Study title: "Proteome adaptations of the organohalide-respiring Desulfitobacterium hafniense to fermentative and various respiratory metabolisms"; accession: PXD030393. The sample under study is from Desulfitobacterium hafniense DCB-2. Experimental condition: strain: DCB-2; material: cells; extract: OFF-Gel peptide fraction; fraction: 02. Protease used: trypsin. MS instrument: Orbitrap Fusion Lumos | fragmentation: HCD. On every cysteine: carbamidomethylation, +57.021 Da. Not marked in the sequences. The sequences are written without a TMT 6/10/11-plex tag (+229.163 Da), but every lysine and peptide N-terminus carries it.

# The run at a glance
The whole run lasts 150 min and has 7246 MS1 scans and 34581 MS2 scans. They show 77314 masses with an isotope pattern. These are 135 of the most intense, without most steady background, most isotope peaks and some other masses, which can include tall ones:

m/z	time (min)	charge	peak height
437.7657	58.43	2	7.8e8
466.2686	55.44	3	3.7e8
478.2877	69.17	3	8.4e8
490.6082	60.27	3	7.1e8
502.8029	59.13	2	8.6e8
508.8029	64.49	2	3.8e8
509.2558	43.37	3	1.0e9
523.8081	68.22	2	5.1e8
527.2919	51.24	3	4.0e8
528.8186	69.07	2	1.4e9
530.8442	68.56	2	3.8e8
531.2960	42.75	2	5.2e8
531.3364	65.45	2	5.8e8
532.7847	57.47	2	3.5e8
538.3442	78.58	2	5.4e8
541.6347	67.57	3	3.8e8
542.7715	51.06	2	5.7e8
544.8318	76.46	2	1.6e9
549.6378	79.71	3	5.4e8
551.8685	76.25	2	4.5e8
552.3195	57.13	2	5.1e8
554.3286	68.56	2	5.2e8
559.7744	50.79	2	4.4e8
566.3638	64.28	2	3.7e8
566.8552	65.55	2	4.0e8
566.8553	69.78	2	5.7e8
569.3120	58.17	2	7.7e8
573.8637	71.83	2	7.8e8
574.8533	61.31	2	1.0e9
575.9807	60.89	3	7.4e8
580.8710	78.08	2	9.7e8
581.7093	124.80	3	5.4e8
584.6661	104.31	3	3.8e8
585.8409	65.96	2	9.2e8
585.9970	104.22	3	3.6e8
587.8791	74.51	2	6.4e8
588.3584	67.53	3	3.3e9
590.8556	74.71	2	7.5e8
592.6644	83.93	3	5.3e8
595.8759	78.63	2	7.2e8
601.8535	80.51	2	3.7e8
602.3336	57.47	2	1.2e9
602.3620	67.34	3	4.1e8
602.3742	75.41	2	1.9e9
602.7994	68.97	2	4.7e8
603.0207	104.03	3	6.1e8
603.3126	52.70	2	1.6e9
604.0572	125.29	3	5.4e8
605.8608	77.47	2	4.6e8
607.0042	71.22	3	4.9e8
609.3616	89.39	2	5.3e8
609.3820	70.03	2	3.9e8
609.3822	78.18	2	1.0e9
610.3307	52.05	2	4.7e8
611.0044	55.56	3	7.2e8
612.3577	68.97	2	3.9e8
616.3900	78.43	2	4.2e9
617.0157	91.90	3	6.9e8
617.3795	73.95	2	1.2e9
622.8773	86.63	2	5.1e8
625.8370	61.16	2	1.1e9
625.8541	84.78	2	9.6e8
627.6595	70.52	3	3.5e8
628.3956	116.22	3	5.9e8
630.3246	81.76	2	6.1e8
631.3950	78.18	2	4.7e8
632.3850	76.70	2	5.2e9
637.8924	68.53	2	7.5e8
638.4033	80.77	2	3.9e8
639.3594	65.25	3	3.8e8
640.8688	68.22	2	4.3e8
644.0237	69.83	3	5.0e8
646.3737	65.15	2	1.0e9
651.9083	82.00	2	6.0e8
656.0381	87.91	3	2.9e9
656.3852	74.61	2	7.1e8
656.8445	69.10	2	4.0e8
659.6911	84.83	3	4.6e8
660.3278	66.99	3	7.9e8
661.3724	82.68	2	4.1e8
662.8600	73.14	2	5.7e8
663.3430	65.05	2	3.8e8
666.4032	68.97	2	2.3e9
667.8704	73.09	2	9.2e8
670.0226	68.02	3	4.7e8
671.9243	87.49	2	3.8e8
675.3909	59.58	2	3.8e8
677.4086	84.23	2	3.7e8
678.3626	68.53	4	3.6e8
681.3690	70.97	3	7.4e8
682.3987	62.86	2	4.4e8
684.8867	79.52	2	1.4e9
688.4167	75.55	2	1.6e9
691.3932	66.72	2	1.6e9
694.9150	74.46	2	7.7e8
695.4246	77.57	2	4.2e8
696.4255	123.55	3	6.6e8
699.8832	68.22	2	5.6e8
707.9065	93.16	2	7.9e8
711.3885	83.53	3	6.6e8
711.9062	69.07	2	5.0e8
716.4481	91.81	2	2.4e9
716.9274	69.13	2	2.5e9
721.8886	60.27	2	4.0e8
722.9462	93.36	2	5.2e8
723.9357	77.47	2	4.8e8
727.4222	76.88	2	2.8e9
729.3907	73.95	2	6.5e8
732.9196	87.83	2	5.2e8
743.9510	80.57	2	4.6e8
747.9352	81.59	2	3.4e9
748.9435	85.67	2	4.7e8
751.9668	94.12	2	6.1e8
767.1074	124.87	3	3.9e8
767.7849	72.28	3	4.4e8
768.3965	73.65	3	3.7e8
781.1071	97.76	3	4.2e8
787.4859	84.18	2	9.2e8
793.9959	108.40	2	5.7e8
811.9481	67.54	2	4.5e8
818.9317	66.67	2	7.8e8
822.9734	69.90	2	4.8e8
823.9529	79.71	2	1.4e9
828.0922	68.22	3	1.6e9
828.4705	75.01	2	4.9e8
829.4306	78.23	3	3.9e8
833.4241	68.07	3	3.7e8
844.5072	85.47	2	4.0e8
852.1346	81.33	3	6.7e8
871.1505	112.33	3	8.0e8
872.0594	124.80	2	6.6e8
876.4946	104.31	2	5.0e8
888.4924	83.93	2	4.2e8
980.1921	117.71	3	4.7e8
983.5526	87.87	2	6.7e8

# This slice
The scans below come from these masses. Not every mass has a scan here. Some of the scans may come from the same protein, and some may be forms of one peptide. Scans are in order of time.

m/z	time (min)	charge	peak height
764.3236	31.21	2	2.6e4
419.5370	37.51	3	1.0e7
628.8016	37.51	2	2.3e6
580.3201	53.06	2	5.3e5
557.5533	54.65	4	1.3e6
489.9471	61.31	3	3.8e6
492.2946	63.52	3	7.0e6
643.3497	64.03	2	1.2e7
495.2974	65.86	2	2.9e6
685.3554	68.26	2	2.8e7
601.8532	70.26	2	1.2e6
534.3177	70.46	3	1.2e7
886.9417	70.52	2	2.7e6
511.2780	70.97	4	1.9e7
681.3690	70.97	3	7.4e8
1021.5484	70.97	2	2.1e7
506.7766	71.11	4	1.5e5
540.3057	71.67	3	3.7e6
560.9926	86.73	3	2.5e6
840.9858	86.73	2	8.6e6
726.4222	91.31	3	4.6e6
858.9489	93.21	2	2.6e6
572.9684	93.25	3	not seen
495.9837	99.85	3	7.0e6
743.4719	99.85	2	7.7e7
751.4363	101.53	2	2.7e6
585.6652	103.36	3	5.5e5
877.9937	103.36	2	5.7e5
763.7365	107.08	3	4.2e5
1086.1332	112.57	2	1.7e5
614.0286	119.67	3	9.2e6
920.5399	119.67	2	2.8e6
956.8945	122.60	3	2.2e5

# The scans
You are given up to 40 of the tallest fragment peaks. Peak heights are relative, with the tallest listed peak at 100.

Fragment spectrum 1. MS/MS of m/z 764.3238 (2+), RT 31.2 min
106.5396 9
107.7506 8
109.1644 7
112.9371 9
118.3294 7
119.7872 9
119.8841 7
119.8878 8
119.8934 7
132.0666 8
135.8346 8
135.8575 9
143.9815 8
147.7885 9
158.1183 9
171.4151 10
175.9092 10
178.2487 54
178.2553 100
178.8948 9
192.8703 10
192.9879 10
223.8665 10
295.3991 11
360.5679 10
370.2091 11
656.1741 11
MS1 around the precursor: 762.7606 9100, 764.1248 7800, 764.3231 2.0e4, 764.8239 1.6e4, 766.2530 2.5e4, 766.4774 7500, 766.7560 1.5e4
Peptide matches: no reliable match

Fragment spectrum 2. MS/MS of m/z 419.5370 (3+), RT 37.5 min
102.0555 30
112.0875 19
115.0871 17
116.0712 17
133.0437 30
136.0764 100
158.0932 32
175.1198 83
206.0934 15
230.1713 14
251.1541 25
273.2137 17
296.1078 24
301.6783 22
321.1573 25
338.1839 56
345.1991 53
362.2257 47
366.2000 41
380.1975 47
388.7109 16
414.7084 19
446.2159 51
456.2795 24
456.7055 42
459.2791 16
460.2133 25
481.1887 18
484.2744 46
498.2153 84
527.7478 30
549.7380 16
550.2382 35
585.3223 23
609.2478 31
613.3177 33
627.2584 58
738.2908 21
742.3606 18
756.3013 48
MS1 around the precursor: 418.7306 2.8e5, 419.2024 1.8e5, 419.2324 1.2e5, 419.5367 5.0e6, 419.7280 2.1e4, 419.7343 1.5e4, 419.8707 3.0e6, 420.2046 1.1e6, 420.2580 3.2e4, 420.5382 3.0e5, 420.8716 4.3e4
Peptide matches:
#1 DREECYR	confident, 99%
From: TrpR like protein, YerC/YecD (Dhaf_1488, B8FP15)
Assigned peaks:
mz,ion
102.06,imm. E
112.09,imm. R-NH3
133.04,imm. C(cam)
136.08,imm. Y
158.09,y1-NH3
175.12,y1
230.17,tag ion
251.15,b2^2
321.16,y2-NH3
338.18,y2
345.20,b1
380.20,b4^2
456.71,y6^2
460.21,b5^2
481.19,y3-NH3
484.27,b2-NH3
498.22,y3
609.25,y4-H2O
613.32,b3-NH3
627.26,y4
738.29,y5-H2O
742.36,b4-NH3
756.30,y5

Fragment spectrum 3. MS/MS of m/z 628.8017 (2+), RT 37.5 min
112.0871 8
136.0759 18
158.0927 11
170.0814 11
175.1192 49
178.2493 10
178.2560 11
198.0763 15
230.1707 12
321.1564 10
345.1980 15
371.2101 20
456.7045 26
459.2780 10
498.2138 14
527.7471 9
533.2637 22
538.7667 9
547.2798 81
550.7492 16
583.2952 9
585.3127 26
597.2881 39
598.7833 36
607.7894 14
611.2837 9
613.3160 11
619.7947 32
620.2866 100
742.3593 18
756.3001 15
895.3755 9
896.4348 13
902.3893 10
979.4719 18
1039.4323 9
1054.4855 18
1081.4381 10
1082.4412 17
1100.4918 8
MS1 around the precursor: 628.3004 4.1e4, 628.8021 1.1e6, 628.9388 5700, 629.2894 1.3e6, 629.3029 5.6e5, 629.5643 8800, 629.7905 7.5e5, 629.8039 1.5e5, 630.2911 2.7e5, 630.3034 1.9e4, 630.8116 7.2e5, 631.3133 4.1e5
The same neutral mass as scan 2, in a different charge state and at about the same time. Recurring here: scan 2's b1, y1, y3, y5 and y6^2.
Peptide matches:
#1 DREECYR	confident, 99%
From: TrpR like protein, YerC/YecD (Dhaf_1488, B8FP15)
Assigned peaks:
mz,ion
112.09,imm. R-NH3
136.08,imm. Y
158.09,y1-NH3
175.12,y1
230.17,tag ion
321.16,y2-NH3
345.20,b1
456.70,y6^2
498.21,y3
613.32,b3-NH3
619.79,parent-H2O^2
620.29,parent-NH3^2
742.36,b4-NH3
756.30,y5
895.38,y6-NH3
902.39,b5-NH3

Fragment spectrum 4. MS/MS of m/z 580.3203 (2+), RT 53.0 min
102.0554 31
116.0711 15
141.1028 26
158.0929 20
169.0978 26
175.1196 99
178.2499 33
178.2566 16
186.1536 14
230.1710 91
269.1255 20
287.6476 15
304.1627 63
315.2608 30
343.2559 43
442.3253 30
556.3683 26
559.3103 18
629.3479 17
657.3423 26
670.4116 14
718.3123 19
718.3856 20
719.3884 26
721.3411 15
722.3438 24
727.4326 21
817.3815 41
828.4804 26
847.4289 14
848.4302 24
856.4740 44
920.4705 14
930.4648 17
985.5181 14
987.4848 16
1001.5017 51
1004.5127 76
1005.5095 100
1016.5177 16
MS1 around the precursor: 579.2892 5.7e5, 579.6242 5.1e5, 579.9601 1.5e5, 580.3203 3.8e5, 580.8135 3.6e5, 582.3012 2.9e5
Peptide matches:
#1 LVNNGEER	confident, 99%
From: Cd(2+)-exporting ATPase (Dhaf_0093, B8FY57)
Assigned peaks:
mz,ion
102.06,imm. E
158.09,y1-NH3
175.12,y1
230.17,tag ion
304.16,y2
315.26,a1
343.26,b1
442.33,b2
556.37,b3
670.41,b4
718.31,y6
727.43,b5
817.38,y7
828.48,a6
856.47,b6
985.52,b7

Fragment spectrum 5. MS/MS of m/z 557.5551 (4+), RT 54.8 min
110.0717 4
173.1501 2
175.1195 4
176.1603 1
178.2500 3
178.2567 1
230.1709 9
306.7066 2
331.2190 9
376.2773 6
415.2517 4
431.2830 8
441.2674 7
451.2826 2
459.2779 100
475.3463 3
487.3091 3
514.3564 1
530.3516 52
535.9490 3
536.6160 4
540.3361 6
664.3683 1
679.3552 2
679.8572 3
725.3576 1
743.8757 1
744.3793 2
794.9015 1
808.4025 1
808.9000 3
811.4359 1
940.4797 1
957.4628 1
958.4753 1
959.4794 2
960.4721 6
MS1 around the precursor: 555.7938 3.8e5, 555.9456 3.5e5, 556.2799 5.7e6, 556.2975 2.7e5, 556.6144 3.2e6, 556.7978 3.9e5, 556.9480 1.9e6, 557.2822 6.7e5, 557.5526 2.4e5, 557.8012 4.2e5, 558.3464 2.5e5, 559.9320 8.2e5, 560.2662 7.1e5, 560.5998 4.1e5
Peptide matches:
#1 AGEGKPDEDEEHVK	probable, 90%
From: Transcriptional regulator, AbrB family (Dhaf_0133, B8FZB9)
Assigned peaks:
mz,ion
110.07,imm. H
230.17,tag ion
306.71,y3^2
376.28,y1
451.28,b5^2
459.28,a3
475.35,y2
679.36,b9^2
743.88,b10^2
744.38,b10^2 isotope
808.40,b11^2

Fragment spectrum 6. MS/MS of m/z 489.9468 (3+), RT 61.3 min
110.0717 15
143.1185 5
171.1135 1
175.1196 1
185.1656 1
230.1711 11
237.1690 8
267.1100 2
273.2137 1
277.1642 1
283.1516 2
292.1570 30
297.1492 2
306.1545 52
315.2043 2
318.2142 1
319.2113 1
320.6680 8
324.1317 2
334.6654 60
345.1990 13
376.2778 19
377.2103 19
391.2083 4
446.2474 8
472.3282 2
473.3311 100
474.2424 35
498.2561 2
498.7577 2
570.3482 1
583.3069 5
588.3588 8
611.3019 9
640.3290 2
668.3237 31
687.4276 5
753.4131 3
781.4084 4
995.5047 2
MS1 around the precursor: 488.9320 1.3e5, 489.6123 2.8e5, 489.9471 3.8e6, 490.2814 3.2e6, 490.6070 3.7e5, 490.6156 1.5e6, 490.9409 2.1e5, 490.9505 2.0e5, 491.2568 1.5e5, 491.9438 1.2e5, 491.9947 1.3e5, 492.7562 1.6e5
Peptide matches:
#1 DEHGIVDPK	confident, 99%
From: Type I phosphodiesterase/nucleotide pyrophosphatase (Dhaf_0625, B8FV45)
Assigned peaks:
mz,ion
110.07,imm. H
143.12,internal GI-CO
171.11,internal GI
230.17,tag ion
237.17,y2^2
267.11,internal EH
297.15,b3-H2O^2
306.15,b3^2
324.13,internal EHG
334.67,b4^2
345.20,b1
376.28,y1
391.21,b5^2
446.25,a2
473.33,y2
474.24,b2
498.26,b7^2
498.76,b7^2 isotope
570.35,y3-H2O
583.31,a3
588.36,y3
611.30,b3
640.33,a4
668.32,b4
687.43,y4
753.41,a5
781.41,b5
995.50,b7

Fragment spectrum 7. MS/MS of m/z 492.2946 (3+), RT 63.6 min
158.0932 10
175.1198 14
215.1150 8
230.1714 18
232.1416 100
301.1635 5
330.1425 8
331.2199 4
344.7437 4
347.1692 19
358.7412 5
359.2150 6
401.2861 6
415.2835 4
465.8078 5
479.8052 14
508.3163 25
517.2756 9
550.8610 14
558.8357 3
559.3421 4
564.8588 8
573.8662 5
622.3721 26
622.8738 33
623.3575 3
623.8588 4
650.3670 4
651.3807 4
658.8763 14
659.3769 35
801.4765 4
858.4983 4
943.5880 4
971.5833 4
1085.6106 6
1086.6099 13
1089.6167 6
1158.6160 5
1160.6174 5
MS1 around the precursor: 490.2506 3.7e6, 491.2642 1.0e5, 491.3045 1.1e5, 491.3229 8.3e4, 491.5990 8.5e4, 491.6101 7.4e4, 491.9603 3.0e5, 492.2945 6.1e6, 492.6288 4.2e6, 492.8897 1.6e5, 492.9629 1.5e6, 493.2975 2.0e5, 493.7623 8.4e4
Peptide matches: no confident match

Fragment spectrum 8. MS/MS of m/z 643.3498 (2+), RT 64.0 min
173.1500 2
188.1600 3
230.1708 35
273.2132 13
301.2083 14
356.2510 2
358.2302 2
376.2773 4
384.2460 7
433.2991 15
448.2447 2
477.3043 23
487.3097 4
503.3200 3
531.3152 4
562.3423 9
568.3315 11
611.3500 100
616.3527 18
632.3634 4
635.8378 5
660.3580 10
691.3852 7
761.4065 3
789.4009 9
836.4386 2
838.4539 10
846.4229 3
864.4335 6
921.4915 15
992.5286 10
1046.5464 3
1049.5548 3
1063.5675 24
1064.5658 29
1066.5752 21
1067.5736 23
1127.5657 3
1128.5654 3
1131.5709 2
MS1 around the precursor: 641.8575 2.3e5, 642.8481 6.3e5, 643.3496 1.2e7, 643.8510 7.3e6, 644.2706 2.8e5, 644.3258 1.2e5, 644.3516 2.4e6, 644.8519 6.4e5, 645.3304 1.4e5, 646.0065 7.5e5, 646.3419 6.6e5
Peptide matches:
#1 AM[Oxidation]FEEGK	confident, 99%
From: Aminotransferase (Dhaf_2311, B8FTA8)
Assigned peaks:
mz,ion
230.17,tag ion
273.21,a1
301.21,b1
376.28,y1
384.25,b2-CH4SO
433.30,y2
448.24,b2
531.32,b3-CH4SO
562.34,y3
611.35,parent-CH4SO^2
660.36,b4-CH4SO
691.39,y4
789.40,b5-CH4SO
838.45,y5
846.42,b6-CH4SO
921.49,y6-CH4SO

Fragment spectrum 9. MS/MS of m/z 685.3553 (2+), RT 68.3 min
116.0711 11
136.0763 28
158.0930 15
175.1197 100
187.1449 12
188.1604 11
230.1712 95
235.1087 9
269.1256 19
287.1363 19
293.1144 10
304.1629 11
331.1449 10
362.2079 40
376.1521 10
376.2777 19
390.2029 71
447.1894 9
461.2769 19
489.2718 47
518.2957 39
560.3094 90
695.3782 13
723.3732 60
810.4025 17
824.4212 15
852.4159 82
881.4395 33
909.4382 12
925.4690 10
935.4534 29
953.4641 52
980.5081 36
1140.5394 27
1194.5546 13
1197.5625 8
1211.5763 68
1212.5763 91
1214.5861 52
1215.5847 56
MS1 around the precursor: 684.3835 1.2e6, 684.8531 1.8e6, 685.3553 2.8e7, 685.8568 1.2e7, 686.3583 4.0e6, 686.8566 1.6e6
Peptide matches:
#1 CVAYETIER	confident, 99%
From: Aminotransferase (Dhaf_2311, B8FTA8)
Assigned peaks:
mz,ion
136.08,imm. Y
158.09,y1-NH3
175.12,y1
230.17,tag ion
235.11,internal AY
287.14,y2-NH3
293.11,internal YE
304.16,y2
362.21,a1
390.20,b1
461.28,a2
489.27,b2
518.30,y4
560.31,b3
695.38,a4
723.37,b4
810.40,y6
824.42,a5
852.42,b5
881.44,y7
925.47,a6
935.45,b6-H2O
953.46,b6
980.51,y8

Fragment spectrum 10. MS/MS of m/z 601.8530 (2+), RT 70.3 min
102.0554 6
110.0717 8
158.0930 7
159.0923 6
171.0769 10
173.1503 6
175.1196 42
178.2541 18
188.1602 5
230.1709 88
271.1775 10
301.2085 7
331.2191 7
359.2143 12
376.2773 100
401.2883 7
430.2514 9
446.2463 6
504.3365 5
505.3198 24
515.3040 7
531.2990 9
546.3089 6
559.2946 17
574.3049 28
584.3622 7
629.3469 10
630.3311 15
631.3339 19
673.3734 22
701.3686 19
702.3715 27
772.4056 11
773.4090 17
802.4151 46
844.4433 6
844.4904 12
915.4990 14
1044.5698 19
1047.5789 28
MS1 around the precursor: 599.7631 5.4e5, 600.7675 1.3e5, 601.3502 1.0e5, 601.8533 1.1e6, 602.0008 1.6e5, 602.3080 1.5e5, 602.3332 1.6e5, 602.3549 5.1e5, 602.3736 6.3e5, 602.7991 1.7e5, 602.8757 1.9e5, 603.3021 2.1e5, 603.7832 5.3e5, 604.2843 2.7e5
Peptide matches:
#1 ESQVEILR	probable, 95%
From: Phosphate propanoyltransferase (Dhaf_4891, B8G0E9)
Assigned peaks:
mz,ion
102.06,imm. E
158.09,y1-NH3
175.12,y1
230.17,tag ion
271.18,y2-NH3
331.22,a1
359.21,b1
401.29,y3
446.25,b2
546.31,a3
574.30,b3
673.37,b4
802.42,b5
844.49,y7
915.50,b6

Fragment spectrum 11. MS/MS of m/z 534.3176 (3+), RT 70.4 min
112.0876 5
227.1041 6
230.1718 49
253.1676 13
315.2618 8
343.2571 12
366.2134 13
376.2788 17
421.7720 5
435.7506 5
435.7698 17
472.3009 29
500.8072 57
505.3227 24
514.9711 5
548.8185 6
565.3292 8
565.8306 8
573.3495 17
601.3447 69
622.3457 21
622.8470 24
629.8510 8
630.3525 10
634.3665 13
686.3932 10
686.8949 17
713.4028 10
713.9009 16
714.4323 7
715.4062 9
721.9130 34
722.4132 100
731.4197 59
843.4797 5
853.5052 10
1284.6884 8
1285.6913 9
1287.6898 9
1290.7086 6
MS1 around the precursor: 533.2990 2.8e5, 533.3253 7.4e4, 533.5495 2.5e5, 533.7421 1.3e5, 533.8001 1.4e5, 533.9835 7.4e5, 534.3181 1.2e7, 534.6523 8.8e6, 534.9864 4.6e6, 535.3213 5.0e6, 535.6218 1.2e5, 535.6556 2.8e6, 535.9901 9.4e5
Peptide matches:
#1 LEEIRPEEK	confident, 99%
From: Uncharacterized protein (Dhaf_3062, B8G024)
Assigned peaks:
mz,ion
112.09,imm. R-NH3
227.10,internal PE
230.17,tag ion
253.17,y2^2
315.26,a1
343.26,b1
366.21,y4^2
376.28,y1
435.75,y5-NH3^2
435.77,b5^2
472.30,b2
500.81,y6^2
505.32,y2
548.82,b7^2
565.33,y7^2
565.83,y7^2 isotope
573.35,a3
601.34,b3
629.85,y8^2
630.35,y8^2 isotope
634.37,y3
713.40,y4-H2O
714.43,b4
731.42,y4
853.51,b5-NH3

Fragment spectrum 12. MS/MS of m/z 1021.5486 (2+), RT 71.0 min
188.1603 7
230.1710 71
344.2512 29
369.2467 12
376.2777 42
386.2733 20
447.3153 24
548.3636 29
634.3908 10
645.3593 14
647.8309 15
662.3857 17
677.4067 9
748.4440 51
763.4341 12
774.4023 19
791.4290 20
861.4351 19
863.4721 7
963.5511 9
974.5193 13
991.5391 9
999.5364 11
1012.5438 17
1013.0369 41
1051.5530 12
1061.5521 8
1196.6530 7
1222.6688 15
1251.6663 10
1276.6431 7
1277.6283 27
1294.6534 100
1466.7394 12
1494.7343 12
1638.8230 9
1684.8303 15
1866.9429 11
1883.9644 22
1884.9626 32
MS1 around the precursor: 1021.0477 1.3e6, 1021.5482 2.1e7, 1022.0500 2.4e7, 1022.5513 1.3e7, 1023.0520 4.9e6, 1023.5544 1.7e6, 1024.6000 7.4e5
Peptide matches:
#1 RFEESLSTDAETAK	confident, 99%
From: Small ribosomal subunit protein bS20 (rpsT, B8FUQ0)
Assigned peaks:
mz,ion
230.17,tag ion
376.28,y1
386.27,b1
447.32,y2
548.36,y3
634.39,a3
645.36,b3-NH3
647.83,b9^2
662.39,b3
677.41,y4
748.44,y5
763.43,a4
774.40,b4-NH3
791.43,b4
861.44,b5-NH3
863.47,y6
963.55,a6
974.52,b6-NH3
991.54,b6
1012.54,parent-H2O^2
1013.04,parent-NH3^2
1051.55,y8
1061.55,b7-NH3
1251.67,y10
1276.64,b9-H2O
1277.63,b9-NH3
1294.65,b9
1466.74,a11
1494.73,b11
1638.82,y13-H2O

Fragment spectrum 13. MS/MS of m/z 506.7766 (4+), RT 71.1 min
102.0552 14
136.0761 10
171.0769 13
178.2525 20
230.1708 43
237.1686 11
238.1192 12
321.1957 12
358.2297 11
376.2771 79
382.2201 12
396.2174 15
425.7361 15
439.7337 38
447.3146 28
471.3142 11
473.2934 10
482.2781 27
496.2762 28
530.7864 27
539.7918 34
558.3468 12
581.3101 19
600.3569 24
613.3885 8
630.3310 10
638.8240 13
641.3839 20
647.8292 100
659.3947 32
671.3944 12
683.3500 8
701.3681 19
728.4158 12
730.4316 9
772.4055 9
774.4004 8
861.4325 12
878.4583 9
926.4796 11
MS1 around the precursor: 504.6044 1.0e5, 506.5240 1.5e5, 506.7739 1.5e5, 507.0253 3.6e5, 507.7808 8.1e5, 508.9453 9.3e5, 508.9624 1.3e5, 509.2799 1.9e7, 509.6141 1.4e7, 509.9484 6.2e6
Against scan 12, this peptide measures about 18.01 Da lighter. The peaks in common include that scan's b9^2, y1 and y2. Shifted by that mass: scan 12's y4 to 659.39, y5 to 730.43.
Peptide matches:
#1 RFEESLSTDAET[Dehydrated]AK	possible, 60%
#2 RFEESLSTDAE[Dehydrated]TAK	unlikely, 30%
Too few site-determining ions to place the modification firmly.
From: Small ribosomal subunit protein bS20 (rpsT, B8FUQ0)
Assigned peaks (best match):
mz,ion
102.06,imm. E
230.17,tag ion
321.20,y4-H2O^2
376.28,y1
396.22,b4^2
439.73,b5^2
447.31,y2
496.28,b6^2
530.79,b7-H2O^2
539.79,b7^2
581.31,b8-H2O^2
638.82,b9-H2O^2
641.38,y4-H2O
647.83,b9^2
659.39,y4
683.35,b10^2
730.43,y5
774.40,b4-NH3
861.43,b5-NH3
878.46,b5

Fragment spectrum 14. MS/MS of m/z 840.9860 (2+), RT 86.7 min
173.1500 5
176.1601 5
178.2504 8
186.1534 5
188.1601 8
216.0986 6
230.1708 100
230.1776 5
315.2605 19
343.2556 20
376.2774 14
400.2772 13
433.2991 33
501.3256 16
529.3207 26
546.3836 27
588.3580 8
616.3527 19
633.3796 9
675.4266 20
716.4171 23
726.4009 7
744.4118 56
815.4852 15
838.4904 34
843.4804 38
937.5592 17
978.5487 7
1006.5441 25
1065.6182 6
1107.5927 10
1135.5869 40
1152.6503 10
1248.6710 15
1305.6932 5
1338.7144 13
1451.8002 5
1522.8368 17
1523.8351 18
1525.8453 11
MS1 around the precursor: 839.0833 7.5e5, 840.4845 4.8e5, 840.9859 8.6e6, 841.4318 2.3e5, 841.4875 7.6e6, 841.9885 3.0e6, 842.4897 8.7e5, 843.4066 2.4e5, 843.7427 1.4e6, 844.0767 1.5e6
Peptide matches:
#1 LGESQVYELGK	confident, 99%
From: Uncharacterized protein (Dhaf_1738, B8FPX0)
Assigned peaks:
mz,ion
216.10,internal SQ
230.17,tag ion
315.26,a1
343.26,b1
376.28,y1
400.28,b2
433.30,y2
501.33,a3
529.32,b3
546.38,y3
588.36,a4
616.35,b4
675.43,y4
716.42,a5
726.40,b5-H2O
744.41,b5
815.49,a6
838.49,y5
843.48,b6
937.56,y6
978.55,a7
1006.54,b7
1065.62,y7
1107.59,a8
1135.59,b8
1152.65,y8
1248.67,b9
1305.69,b10
1338.71,y10

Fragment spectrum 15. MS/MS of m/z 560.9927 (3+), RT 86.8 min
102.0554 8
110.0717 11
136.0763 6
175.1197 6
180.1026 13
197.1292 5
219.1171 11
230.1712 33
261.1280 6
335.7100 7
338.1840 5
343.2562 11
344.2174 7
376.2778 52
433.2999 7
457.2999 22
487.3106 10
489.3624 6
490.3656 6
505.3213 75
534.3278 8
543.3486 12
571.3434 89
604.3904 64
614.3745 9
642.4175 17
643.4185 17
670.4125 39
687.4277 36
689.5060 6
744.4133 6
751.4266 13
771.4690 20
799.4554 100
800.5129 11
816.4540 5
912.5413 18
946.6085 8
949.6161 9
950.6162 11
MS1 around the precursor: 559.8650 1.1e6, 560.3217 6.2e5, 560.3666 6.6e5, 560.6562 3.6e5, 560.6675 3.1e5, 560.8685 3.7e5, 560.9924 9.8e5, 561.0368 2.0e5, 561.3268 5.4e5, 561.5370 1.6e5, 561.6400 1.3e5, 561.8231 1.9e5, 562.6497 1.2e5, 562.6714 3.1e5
The same neutral mass as scan 14, in a different charge state and at about the same time. The peaks in common include that scan's b1, b5, y1 and y2.
Peptide matches:
#1 LGESQVYELGK	likely, 65%
From: Uncharacterized protein (Dhaf_1738, B8FPX0), if the peptide is right
Assigned peaks:
mz,ion
102.06,imm. E
136.08,imm. Y
230.17,tag ion
343.26,b1
376.28,y1
433.30,y2
744.41,b5

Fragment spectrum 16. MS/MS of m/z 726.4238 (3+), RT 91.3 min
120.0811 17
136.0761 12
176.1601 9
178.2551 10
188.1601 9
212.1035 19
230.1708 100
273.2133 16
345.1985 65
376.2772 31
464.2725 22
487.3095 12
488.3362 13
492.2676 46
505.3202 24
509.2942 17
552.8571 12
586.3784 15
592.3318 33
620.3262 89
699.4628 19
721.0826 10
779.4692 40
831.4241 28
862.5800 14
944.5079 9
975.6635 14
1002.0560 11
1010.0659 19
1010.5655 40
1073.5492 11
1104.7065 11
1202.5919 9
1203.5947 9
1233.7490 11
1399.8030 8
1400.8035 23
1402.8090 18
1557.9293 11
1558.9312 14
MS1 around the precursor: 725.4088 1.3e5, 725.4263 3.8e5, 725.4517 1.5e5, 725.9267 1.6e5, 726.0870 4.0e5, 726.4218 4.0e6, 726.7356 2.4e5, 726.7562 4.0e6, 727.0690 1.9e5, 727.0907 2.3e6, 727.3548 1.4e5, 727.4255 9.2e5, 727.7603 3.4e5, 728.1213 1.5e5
Peptide matches:
#1 DFQPNLEELKEK	confident, 99%
From: Aminotransferase (Dhaf_2311, B8FTA8)
Assigned peaks:
mz,ion
120.08,imm. F
212.10,internal PN
230.17,tag ion
345.20,b1
376.28,y1
464.27,a2
487.31,y2-H2O
488.34,y4^2
492.27,b2
505.32,y2
552.86,y5^2
592.33,a3
620.33,b3
779.47,y9^2
831.42,b5
862.58,y3
944.51,b6
975.66,y4
1073.55,b7
1104.71,y5
1202.59,b8
1203.59,b8 isotope
1233.75,y6
1557.93,y9
1558.93,y9 isotope

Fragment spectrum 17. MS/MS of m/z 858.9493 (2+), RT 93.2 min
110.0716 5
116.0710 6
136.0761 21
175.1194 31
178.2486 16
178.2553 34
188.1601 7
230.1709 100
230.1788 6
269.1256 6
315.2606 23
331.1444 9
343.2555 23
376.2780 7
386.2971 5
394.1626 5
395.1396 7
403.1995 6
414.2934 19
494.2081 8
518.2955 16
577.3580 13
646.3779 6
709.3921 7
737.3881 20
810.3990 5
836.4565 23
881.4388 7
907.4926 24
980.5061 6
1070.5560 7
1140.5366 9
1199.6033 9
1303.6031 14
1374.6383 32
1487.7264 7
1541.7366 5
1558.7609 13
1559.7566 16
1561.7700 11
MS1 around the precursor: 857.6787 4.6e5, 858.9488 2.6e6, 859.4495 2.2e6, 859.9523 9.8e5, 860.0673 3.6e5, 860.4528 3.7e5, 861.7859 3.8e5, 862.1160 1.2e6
Compared with scan 9, this peptide measures about 347.19 Da heavier. Shared peaks include that scan's y1, y4, y6, y7 and y8. Moved by the same mass: that scan's b1 to 737.39 (b4 here), b2 to 836.46 (b5 here), b3 to 907.49 (b6 here), b4 to 1070.56 (b7 here), b5 to 1199.60 (b8 here).
Peptide matches:
#1 IAYCVAYETIER	confident, 99%
From: Aminotransferase (Dhaf_2311, B8FTA8)
Assigned peaks:
mz,ion
136.08,imm. Y
175.12,y1
230.17,tag ion
315.26,a1
331.14,internal CVA
343.26,b1
386.30,a2
394.16,internal YET
395.14,internal AYC
414.29,b2
494.21,internal AYCV
518.30,y4
577.36,b3
709.39,a4
737.39,b4
810.40,y6
836.46,b5
881.44,y7
907.49,b6
980.51,y8
1070.56,b7
1140.54,y9
1199.60,b8
1303.60,y10
1374.64,y11

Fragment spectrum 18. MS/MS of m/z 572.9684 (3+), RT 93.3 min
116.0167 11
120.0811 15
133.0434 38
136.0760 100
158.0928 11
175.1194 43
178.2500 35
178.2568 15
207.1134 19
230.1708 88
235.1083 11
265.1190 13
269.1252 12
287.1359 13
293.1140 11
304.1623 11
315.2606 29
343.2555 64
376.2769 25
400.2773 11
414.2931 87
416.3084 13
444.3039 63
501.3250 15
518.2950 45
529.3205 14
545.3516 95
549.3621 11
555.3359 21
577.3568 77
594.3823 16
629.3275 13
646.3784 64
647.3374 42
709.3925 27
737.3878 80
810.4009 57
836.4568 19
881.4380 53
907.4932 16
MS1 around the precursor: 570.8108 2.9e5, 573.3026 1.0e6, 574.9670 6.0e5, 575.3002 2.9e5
Same neutral mass as scan 17, in a different charge state and at about the same time. Recurring here: that scan's b3, b4, b5, b6, y1, y4, y6 and y7.
Peptide matches:
#1 IAYCVAYETIER	confident, 99%
From: Aminotransferase (Dhaf_2311, B8FTA8)
Assigned peaks:
mz,ion
133.04,imm. C(cam)
136.08,imm. Y
158.09,y1-NH3
175.12,y1
207.11,internal AY-CO
230.17,tag ion
235.11,internal AY
265.12,internal YE-CO
287.14,y2-NH3
293.11,internal YE
304.16,y2
315.26,a1
343.26,b1
414.29,b2
518.30,y4
549.36,a3
577.36,b3
629.33,y5-H2O
647.34,y5
709.39,a4
737.39,b4
810.40,y6
836.46,b5
881.44,y7
907.49,b6

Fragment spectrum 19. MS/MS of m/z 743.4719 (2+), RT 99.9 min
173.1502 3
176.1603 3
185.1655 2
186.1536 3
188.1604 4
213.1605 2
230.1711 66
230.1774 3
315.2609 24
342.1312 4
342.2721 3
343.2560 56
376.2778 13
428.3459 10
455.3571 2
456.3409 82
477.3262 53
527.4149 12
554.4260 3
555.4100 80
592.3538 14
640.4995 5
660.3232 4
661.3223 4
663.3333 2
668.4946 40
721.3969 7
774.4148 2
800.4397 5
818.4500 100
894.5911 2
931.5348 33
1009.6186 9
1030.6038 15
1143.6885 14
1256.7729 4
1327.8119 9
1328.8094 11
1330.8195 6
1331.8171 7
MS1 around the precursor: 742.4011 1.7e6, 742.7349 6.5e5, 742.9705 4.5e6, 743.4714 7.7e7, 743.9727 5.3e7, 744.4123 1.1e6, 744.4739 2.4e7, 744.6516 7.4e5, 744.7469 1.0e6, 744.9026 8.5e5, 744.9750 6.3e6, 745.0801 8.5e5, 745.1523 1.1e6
Peptide matches:
#1 LLVLPEDTK	confident, 99%
From: Beta-lactamase domain protein (Dhaf_3607, B8FQT7)
Assigned peaks:
mz,ion
185.17,internal LV-CO
213.16,internal LV
230.17,tag ion
315.26,a1
342.13,internal PED
343.26,b1
376.28,y1
428.35,a2
456.34,b2
477.33,y2
527.41,a3
555.41,b3
592.35,y3
640.50,a4
668.49,b4
721.40,y4
800.44,y5-H2O
818.45,y5
894.59,b6
931.53,y6
1009.62,b7
1030.60,y7
1143.69,y8

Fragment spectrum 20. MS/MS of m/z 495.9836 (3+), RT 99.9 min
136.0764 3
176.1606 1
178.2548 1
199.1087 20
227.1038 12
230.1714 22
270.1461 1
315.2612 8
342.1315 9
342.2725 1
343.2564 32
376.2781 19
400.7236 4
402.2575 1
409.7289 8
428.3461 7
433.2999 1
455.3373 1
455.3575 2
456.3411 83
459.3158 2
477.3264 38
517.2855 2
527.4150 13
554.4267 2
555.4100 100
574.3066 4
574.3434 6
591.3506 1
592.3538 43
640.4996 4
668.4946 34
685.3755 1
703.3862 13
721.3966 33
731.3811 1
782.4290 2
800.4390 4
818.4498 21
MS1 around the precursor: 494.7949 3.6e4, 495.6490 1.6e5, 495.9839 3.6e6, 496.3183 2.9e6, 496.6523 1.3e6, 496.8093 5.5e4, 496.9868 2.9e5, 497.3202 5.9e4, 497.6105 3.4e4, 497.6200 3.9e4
Same neutral mass as scan 19, at another charge and at about the same time. The peaks in common include scan 19's b2, b3, b4, y1, y2, y3, y4 and y5.
Peptide matches:
#1 LLVLPEDTK	confident, 99%
From: Beta-lactamase domain protein (Dhaf_3607, B8FQT7)
Assigned peaks:
mz,ion
199.11,internal PE-CO
227.10,internal PE
230.17,tag ion
315.26,a1
342.13,internal PED
343.26,b1
376.28,y1
400.72,y5-H2O^2
409.73,y5^2
428.35,a2
456.34,b2
459.32,y2-H2O
477.33,y2
527.42,a3
555.41,b3
574.34,y3-H2O
592.35,y3
640.50,a4
668.49,b4
703.39,y4-H2O
721.40,y4
800.44,y5-H2O
818.45,y5

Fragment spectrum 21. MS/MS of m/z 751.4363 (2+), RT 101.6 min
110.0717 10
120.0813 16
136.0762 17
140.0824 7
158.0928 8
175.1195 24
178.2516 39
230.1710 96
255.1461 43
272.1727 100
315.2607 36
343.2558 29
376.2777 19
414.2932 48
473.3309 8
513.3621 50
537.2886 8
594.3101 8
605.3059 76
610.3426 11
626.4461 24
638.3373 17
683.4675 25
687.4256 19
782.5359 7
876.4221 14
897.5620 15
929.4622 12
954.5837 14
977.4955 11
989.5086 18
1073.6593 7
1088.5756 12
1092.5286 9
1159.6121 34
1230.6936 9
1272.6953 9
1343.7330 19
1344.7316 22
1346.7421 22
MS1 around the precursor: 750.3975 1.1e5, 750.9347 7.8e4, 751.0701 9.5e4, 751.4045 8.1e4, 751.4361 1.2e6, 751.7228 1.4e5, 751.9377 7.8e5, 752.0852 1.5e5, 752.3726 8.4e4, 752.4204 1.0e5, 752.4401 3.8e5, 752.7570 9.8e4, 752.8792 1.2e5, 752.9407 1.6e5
Peptide matches:
#1 IAVIGVDGFEPR	confident, 99%
From: Type I phosphodiesterase/nucleotide pyrophosphatase (Dhaf_0625, B8FV45)
Assigned peaks:
mz,ion
120.08,imm. F
158.09,y1-NH3
175.12,y1
230.17,tag ion
255.15,y2-NH3
272.17,y2
315.26,a1
343.26,b1
414.29,b2
513.36,b3
605.31,y5
626.45,b4
683.47,b5
782.54,b6
876.42,y8
897.56,b7
954.58,b8
989.51,y9
1088.58,y10
1159.61,y11
1230.69,b10

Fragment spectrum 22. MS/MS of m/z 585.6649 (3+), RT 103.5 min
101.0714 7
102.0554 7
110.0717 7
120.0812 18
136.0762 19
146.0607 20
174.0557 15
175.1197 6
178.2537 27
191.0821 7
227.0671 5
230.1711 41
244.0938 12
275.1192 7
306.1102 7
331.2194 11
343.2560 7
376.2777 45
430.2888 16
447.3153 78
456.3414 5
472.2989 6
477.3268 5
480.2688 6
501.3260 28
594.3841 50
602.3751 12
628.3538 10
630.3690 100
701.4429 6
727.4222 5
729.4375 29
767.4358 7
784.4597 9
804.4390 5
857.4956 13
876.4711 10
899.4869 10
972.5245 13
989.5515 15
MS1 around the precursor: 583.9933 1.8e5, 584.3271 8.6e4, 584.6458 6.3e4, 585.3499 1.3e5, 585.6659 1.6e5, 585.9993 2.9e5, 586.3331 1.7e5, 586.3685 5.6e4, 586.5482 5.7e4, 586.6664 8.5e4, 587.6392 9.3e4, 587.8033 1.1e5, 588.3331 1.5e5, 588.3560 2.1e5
Peptide matches:
#1 YSPIGELGDFAK	confident, 99%
From: Transcriptional regulator, AbrB family (Dhaf_0133, B8FZB9)
Assigned peaks:
mz,ion
102.06,imm. E
120.08,imm. F
136.08,imm. Y
230.17,tag ion
376.28,y1
430.29,y2-NH3
447.32,y2
480.27,b2
594.38,y3
876.47,b6
989.55,b7

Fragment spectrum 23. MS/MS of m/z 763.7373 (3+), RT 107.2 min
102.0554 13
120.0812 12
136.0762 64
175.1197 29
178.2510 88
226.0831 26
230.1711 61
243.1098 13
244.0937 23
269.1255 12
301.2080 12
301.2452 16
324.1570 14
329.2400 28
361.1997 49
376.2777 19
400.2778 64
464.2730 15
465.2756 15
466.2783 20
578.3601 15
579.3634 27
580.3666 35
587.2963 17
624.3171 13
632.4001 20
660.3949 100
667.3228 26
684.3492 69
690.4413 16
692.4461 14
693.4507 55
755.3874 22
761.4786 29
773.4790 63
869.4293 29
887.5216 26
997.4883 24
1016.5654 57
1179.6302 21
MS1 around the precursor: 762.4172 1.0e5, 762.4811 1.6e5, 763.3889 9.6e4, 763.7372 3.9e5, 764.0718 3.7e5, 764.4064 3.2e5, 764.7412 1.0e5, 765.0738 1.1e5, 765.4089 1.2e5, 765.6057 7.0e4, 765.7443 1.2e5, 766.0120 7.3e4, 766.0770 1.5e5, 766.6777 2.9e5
Peptide matches:
#1 VAPYINEYIQNAPPEWR	confident, 99%
From: Uncharacterized protein (Dhaf_3062, B8G024)
Assigned peaks:
mz,ion
102.06,imm. E
136.08,imm. Y
175.12,y1
226.08,internal NE-H2O
230.17,tag ion
243.11,internal QN
244.09,internal NE
301.25,a1
324.16,internal PPE
329.24,b1
361.20,y2
400.28,b2
587.30,y4
632.40,a4
660.39,b4
667.32,y5-NH3
684.35,y5
755.39,y6
773.48,b5
869.43,y7
887.52,b6
997.49,y8
1016.57,b7
1179.63,b8

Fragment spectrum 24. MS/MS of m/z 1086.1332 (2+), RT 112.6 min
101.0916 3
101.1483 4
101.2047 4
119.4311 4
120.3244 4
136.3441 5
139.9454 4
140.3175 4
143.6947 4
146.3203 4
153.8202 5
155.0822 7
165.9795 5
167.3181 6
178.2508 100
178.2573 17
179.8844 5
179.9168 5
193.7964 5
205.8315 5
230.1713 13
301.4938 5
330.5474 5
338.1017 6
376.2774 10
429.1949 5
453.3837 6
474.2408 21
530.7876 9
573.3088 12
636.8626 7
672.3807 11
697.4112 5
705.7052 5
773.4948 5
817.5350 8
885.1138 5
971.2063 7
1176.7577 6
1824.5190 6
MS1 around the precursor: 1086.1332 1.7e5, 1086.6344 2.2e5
Peptide matches:
#1 EDVVAHDFLVSAGLIK	probable, 90%
From: Substrate-binding region of ABC-type glycine betaine transport system (Dhaf_2802, B8FXA7)
Assigned peaks:
mz,ion
230.17,tag ion
376.28,y1
474.24,b2
573.31,b3
672.38,b4
817.54,y6
1176.76,y9

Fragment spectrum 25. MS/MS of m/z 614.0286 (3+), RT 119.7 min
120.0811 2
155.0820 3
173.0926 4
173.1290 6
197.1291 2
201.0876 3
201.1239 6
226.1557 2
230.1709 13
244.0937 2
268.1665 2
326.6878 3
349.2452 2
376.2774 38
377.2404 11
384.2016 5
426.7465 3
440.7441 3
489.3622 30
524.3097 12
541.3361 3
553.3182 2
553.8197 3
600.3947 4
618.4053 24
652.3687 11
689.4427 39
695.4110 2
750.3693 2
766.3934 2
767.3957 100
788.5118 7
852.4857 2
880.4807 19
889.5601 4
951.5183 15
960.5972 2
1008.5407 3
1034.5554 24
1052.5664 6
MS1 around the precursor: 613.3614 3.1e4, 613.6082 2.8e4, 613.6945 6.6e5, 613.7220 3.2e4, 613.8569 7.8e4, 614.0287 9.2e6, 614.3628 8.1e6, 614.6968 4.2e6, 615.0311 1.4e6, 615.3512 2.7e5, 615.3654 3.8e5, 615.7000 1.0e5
Peptide matches:
#1 FFQDIATVAEIK	confident, 99%
From: TrpR like protein, YerC/YecD (Dhaf_1488, B8FP15)
Assigned peaks:
mz,ion
120.08,imm. F
155.08,internal AT-H2O
173.09,internal AT
173.13,internal TV-CO
201.09,internal AE
201.12,internal TV
230.17,tag ion
244.09,internal QD
349.25,a1
376.28,y1
377.24,b1
489.36,y2
524.31,b2
600.39,y3-H2O
618.41,y3
652.37,b3
689.44,y4
750.37,b4-NH3
767.40,b4
788.51,y5
852.49,a5
880.48,b5
889.56,y6
951.52,b6
960.60,y7
1034.56,b7-H2O
1052.57,b7

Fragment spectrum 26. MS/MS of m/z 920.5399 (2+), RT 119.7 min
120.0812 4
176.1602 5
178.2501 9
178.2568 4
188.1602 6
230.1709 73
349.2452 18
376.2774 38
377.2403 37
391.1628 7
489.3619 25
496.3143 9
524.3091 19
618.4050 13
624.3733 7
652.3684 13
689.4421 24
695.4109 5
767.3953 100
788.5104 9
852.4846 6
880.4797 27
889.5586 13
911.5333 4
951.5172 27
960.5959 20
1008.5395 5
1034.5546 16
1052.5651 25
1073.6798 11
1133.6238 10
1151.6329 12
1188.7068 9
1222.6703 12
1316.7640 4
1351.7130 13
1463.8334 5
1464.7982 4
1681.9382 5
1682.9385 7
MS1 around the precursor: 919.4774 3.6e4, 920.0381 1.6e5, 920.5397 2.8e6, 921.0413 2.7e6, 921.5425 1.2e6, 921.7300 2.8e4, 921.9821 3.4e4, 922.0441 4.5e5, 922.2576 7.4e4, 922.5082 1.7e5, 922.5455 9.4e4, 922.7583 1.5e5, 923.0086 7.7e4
Same neutral mass as scan 25, at another charge and at about the same time. Recurring here: that scan's b7, y1, y2, y3, y4, y5, y6 and y7.
Peptide matches:
#1 FFQDIATVAEIK	confident, 99%
From: TrpR like protein, YerC/YecD (Dhaf_1488, B8FP15)
Assigned peaks:
mz,ion
120.08,imm. F
230.17,tag ion
349.25,a1
376.28,y1
377.24,b1
391.16,internal FQD
489.36,y2
496.31,a2
524.31,b2
618.41,y3
624.37,a3
652.37,b3
689.44,y4
767.40,b4
788.51,y5
852.48,a5
880.48,b5
889.56,y6
911.53,parent-H2O^2
951.52,b6
960.60,y7
1034.55,b7-H2O
1052.57,b7
1073.68,y8
1133.62,b8-H2O
1151.63,b8
1188.71,y9
1222.67,b9
1316.76,y10
1351.71,b10
1463.83,y11
1464.80,b11

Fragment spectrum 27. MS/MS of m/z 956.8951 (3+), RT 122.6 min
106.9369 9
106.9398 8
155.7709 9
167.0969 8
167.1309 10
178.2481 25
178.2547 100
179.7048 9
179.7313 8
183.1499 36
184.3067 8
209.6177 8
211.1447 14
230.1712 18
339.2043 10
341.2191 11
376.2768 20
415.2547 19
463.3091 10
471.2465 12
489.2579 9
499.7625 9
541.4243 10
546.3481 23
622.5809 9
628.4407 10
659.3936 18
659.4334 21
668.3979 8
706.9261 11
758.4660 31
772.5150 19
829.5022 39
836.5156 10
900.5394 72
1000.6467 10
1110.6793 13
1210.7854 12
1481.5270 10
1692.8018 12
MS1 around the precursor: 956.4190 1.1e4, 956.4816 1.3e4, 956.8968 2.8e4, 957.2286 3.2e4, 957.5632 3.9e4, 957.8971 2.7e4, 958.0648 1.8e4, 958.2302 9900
Peptide matches:
#1 LTSQVAAPIIAEGDPIGAVILM[Oxidation]SK	probable, 90%
From: Transcriptional regulator, AbrB family (Dhaf_0133, B8FZB9)
Assigned peaks:
mz,ion
230.17,tag ion
339.20,internal VAAP
341.22,internal IGAV
376.28,y1
463.31,y2
546.35,y3-CH4SO
659.39,b4
659.43,y4-CH4SO
758.47,b5
772.52,y5-CH4SO
829.50,b6
836.52,y5
900.54,b7
1110.68,b9

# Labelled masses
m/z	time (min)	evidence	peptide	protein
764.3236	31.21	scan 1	unknown	-
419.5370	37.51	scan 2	DREECYR	TrpR like protein, YerC/YecD (B8FP15)
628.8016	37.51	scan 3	DREECYR	TrpR like protein, YerC/YecD (B8FP15)
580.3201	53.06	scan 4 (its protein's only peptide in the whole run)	LVNNGEER	Cd(2+)-exporting ATPase (B8FY57) (rests on one peptide)
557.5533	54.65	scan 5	AGEGKPDEDEEHVK	Transcriptional regulator, AbrB family (B8FZB9)
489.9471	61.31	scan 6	DEHGIVDPK	Type I phosphodiesterase/nucleotide pyrophosphatase (B8FV45)
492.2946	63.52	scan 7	unknown	-
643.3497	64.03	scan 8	AM[Oxidation]FEEGK	Aminotransferase (B8FTA8)
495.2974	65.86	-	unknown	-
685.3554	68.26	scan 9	CVAYETIER	Aminotransferase (B8FTA8)
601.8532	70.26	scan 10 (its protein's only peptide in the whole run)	ESQVEILR	Phosphate propanoyltransferase (B8G0E9) (rests on one peptide)
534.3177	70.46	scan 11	LEEIRPEEK	Uncharacterized protein (B8G024)
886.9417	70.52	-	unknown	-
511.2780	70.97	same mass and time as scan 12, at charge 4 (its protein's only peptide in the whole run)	RFEESLSTDAETAK	rpsT (rests on one peptide)
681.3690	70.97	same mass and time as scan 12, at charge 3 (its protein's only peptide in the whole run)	RFEESLSTDAETAK	rpsT (rests on one peptide)
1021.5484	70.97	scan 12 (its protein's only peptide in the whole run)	RFEESLSTDAETAK	rpsT (rests on one peptide)
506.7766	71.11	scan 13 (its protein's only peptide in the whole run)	RFEESLSTDAET[Dehydrated]AK (site uncertain)	rpsT (rests on one peptide)
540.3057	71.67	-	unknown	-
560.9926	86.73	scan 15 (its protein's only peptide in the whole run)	LGESQVYELGK (uncertain)	Uncharacterized protein (B8FPX0), if the peptide is right (rests on one peptide)
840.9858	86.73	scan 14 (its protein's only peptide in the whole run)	LGESQVYELGK	Uncharacterized protein (B8FPX0) (rests on one peptide)
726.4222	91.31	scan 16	DFQPNLEELKEK	Aminotransferase (B8FTA8)
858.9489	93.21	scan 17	IAYCVAYETIER	Aminotransferase (B8FTA8)
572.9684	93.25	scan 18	IAYCVAYETIER	Aminotransferase (B8FTA8)
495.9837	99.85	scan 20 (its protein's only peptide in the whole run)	LLVLPEDTK	Beta-lactamase domain protein (B8FQT7) (rests on one peptide)
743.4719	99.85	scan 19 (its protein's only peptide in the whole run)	LLVLPEDTK	Beta-lactamase domain protein (B8FQT7) (rests on one peptide)
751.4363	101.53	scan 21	IAVIGVDGFEPR	Type I phosphodiesterase/nucleotide pyrophosphatase (B8FV45)
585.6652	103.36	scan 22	YSPIGELGDFAK	Transcriptional regulator, AbrB family (B8FZB9)
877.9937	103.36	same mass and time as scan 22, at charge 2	YSPIGELGDFAK	Transcriptional regulator, AbrB family (B8FZB9)
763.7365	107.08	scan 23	VAPYINEYIQNAPPEWR	Uncharacterized protein (B8G024)
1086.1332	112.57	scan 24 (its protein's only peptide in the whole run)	EDVVAHDFLVSAGLIK	Substrate-binding region of ABC-type glycine betaine transport system (B8FXA7) (rests on one peptide)
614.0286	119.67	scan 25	FFQDIATVAEIK	TrpR like protein, YerC/YecD (B8FP15)
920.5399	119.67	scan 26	FFQDIATVAEIK	TrpR like protein, YerC/YecD (B8FP15)
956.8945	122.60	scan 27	LTSQVAAPIIAEGDPIGAVILM[Oxidation]SK	Transcriptional regulator, AbrB family (B8FZB9)

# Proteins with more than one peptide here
- Scans 2, 3, 25 and 26: 2 peptides of TrpR like protein, YerC/YecD (Dhaf_1488, B8FP15). These scans cover residues 34-52 of its 113 residues.
- Scans 5, 22 and 27: 3 peptides of Transcriptional regulator, AbrB family (Dhaf_0133, B8FZB9). These scans cover residues 49-60 and 116-153 of its 180 residues.
- Scans 6 and 21: 2 peptides of Type I phosphodiesterase/nucleotide pyrophosphatase (Dhaf_0625, B8FV45). These scans cover residues 10-21 and 543-551 of its 681 residues.
- Scans 8, 9, 16, 17 and 18: 4 peptides of Aminotransferase (Dhaf_2311, B8FTA8). These scans cover residues 18-24, 154-165 and 370-381 of its 398 residues.
- Scans 11 and 23: 2 peptides of Uncharacterized protein (Dhaf_3062, B8G024). These scans cover residues 204-212 and 300-316 of its 337 residues.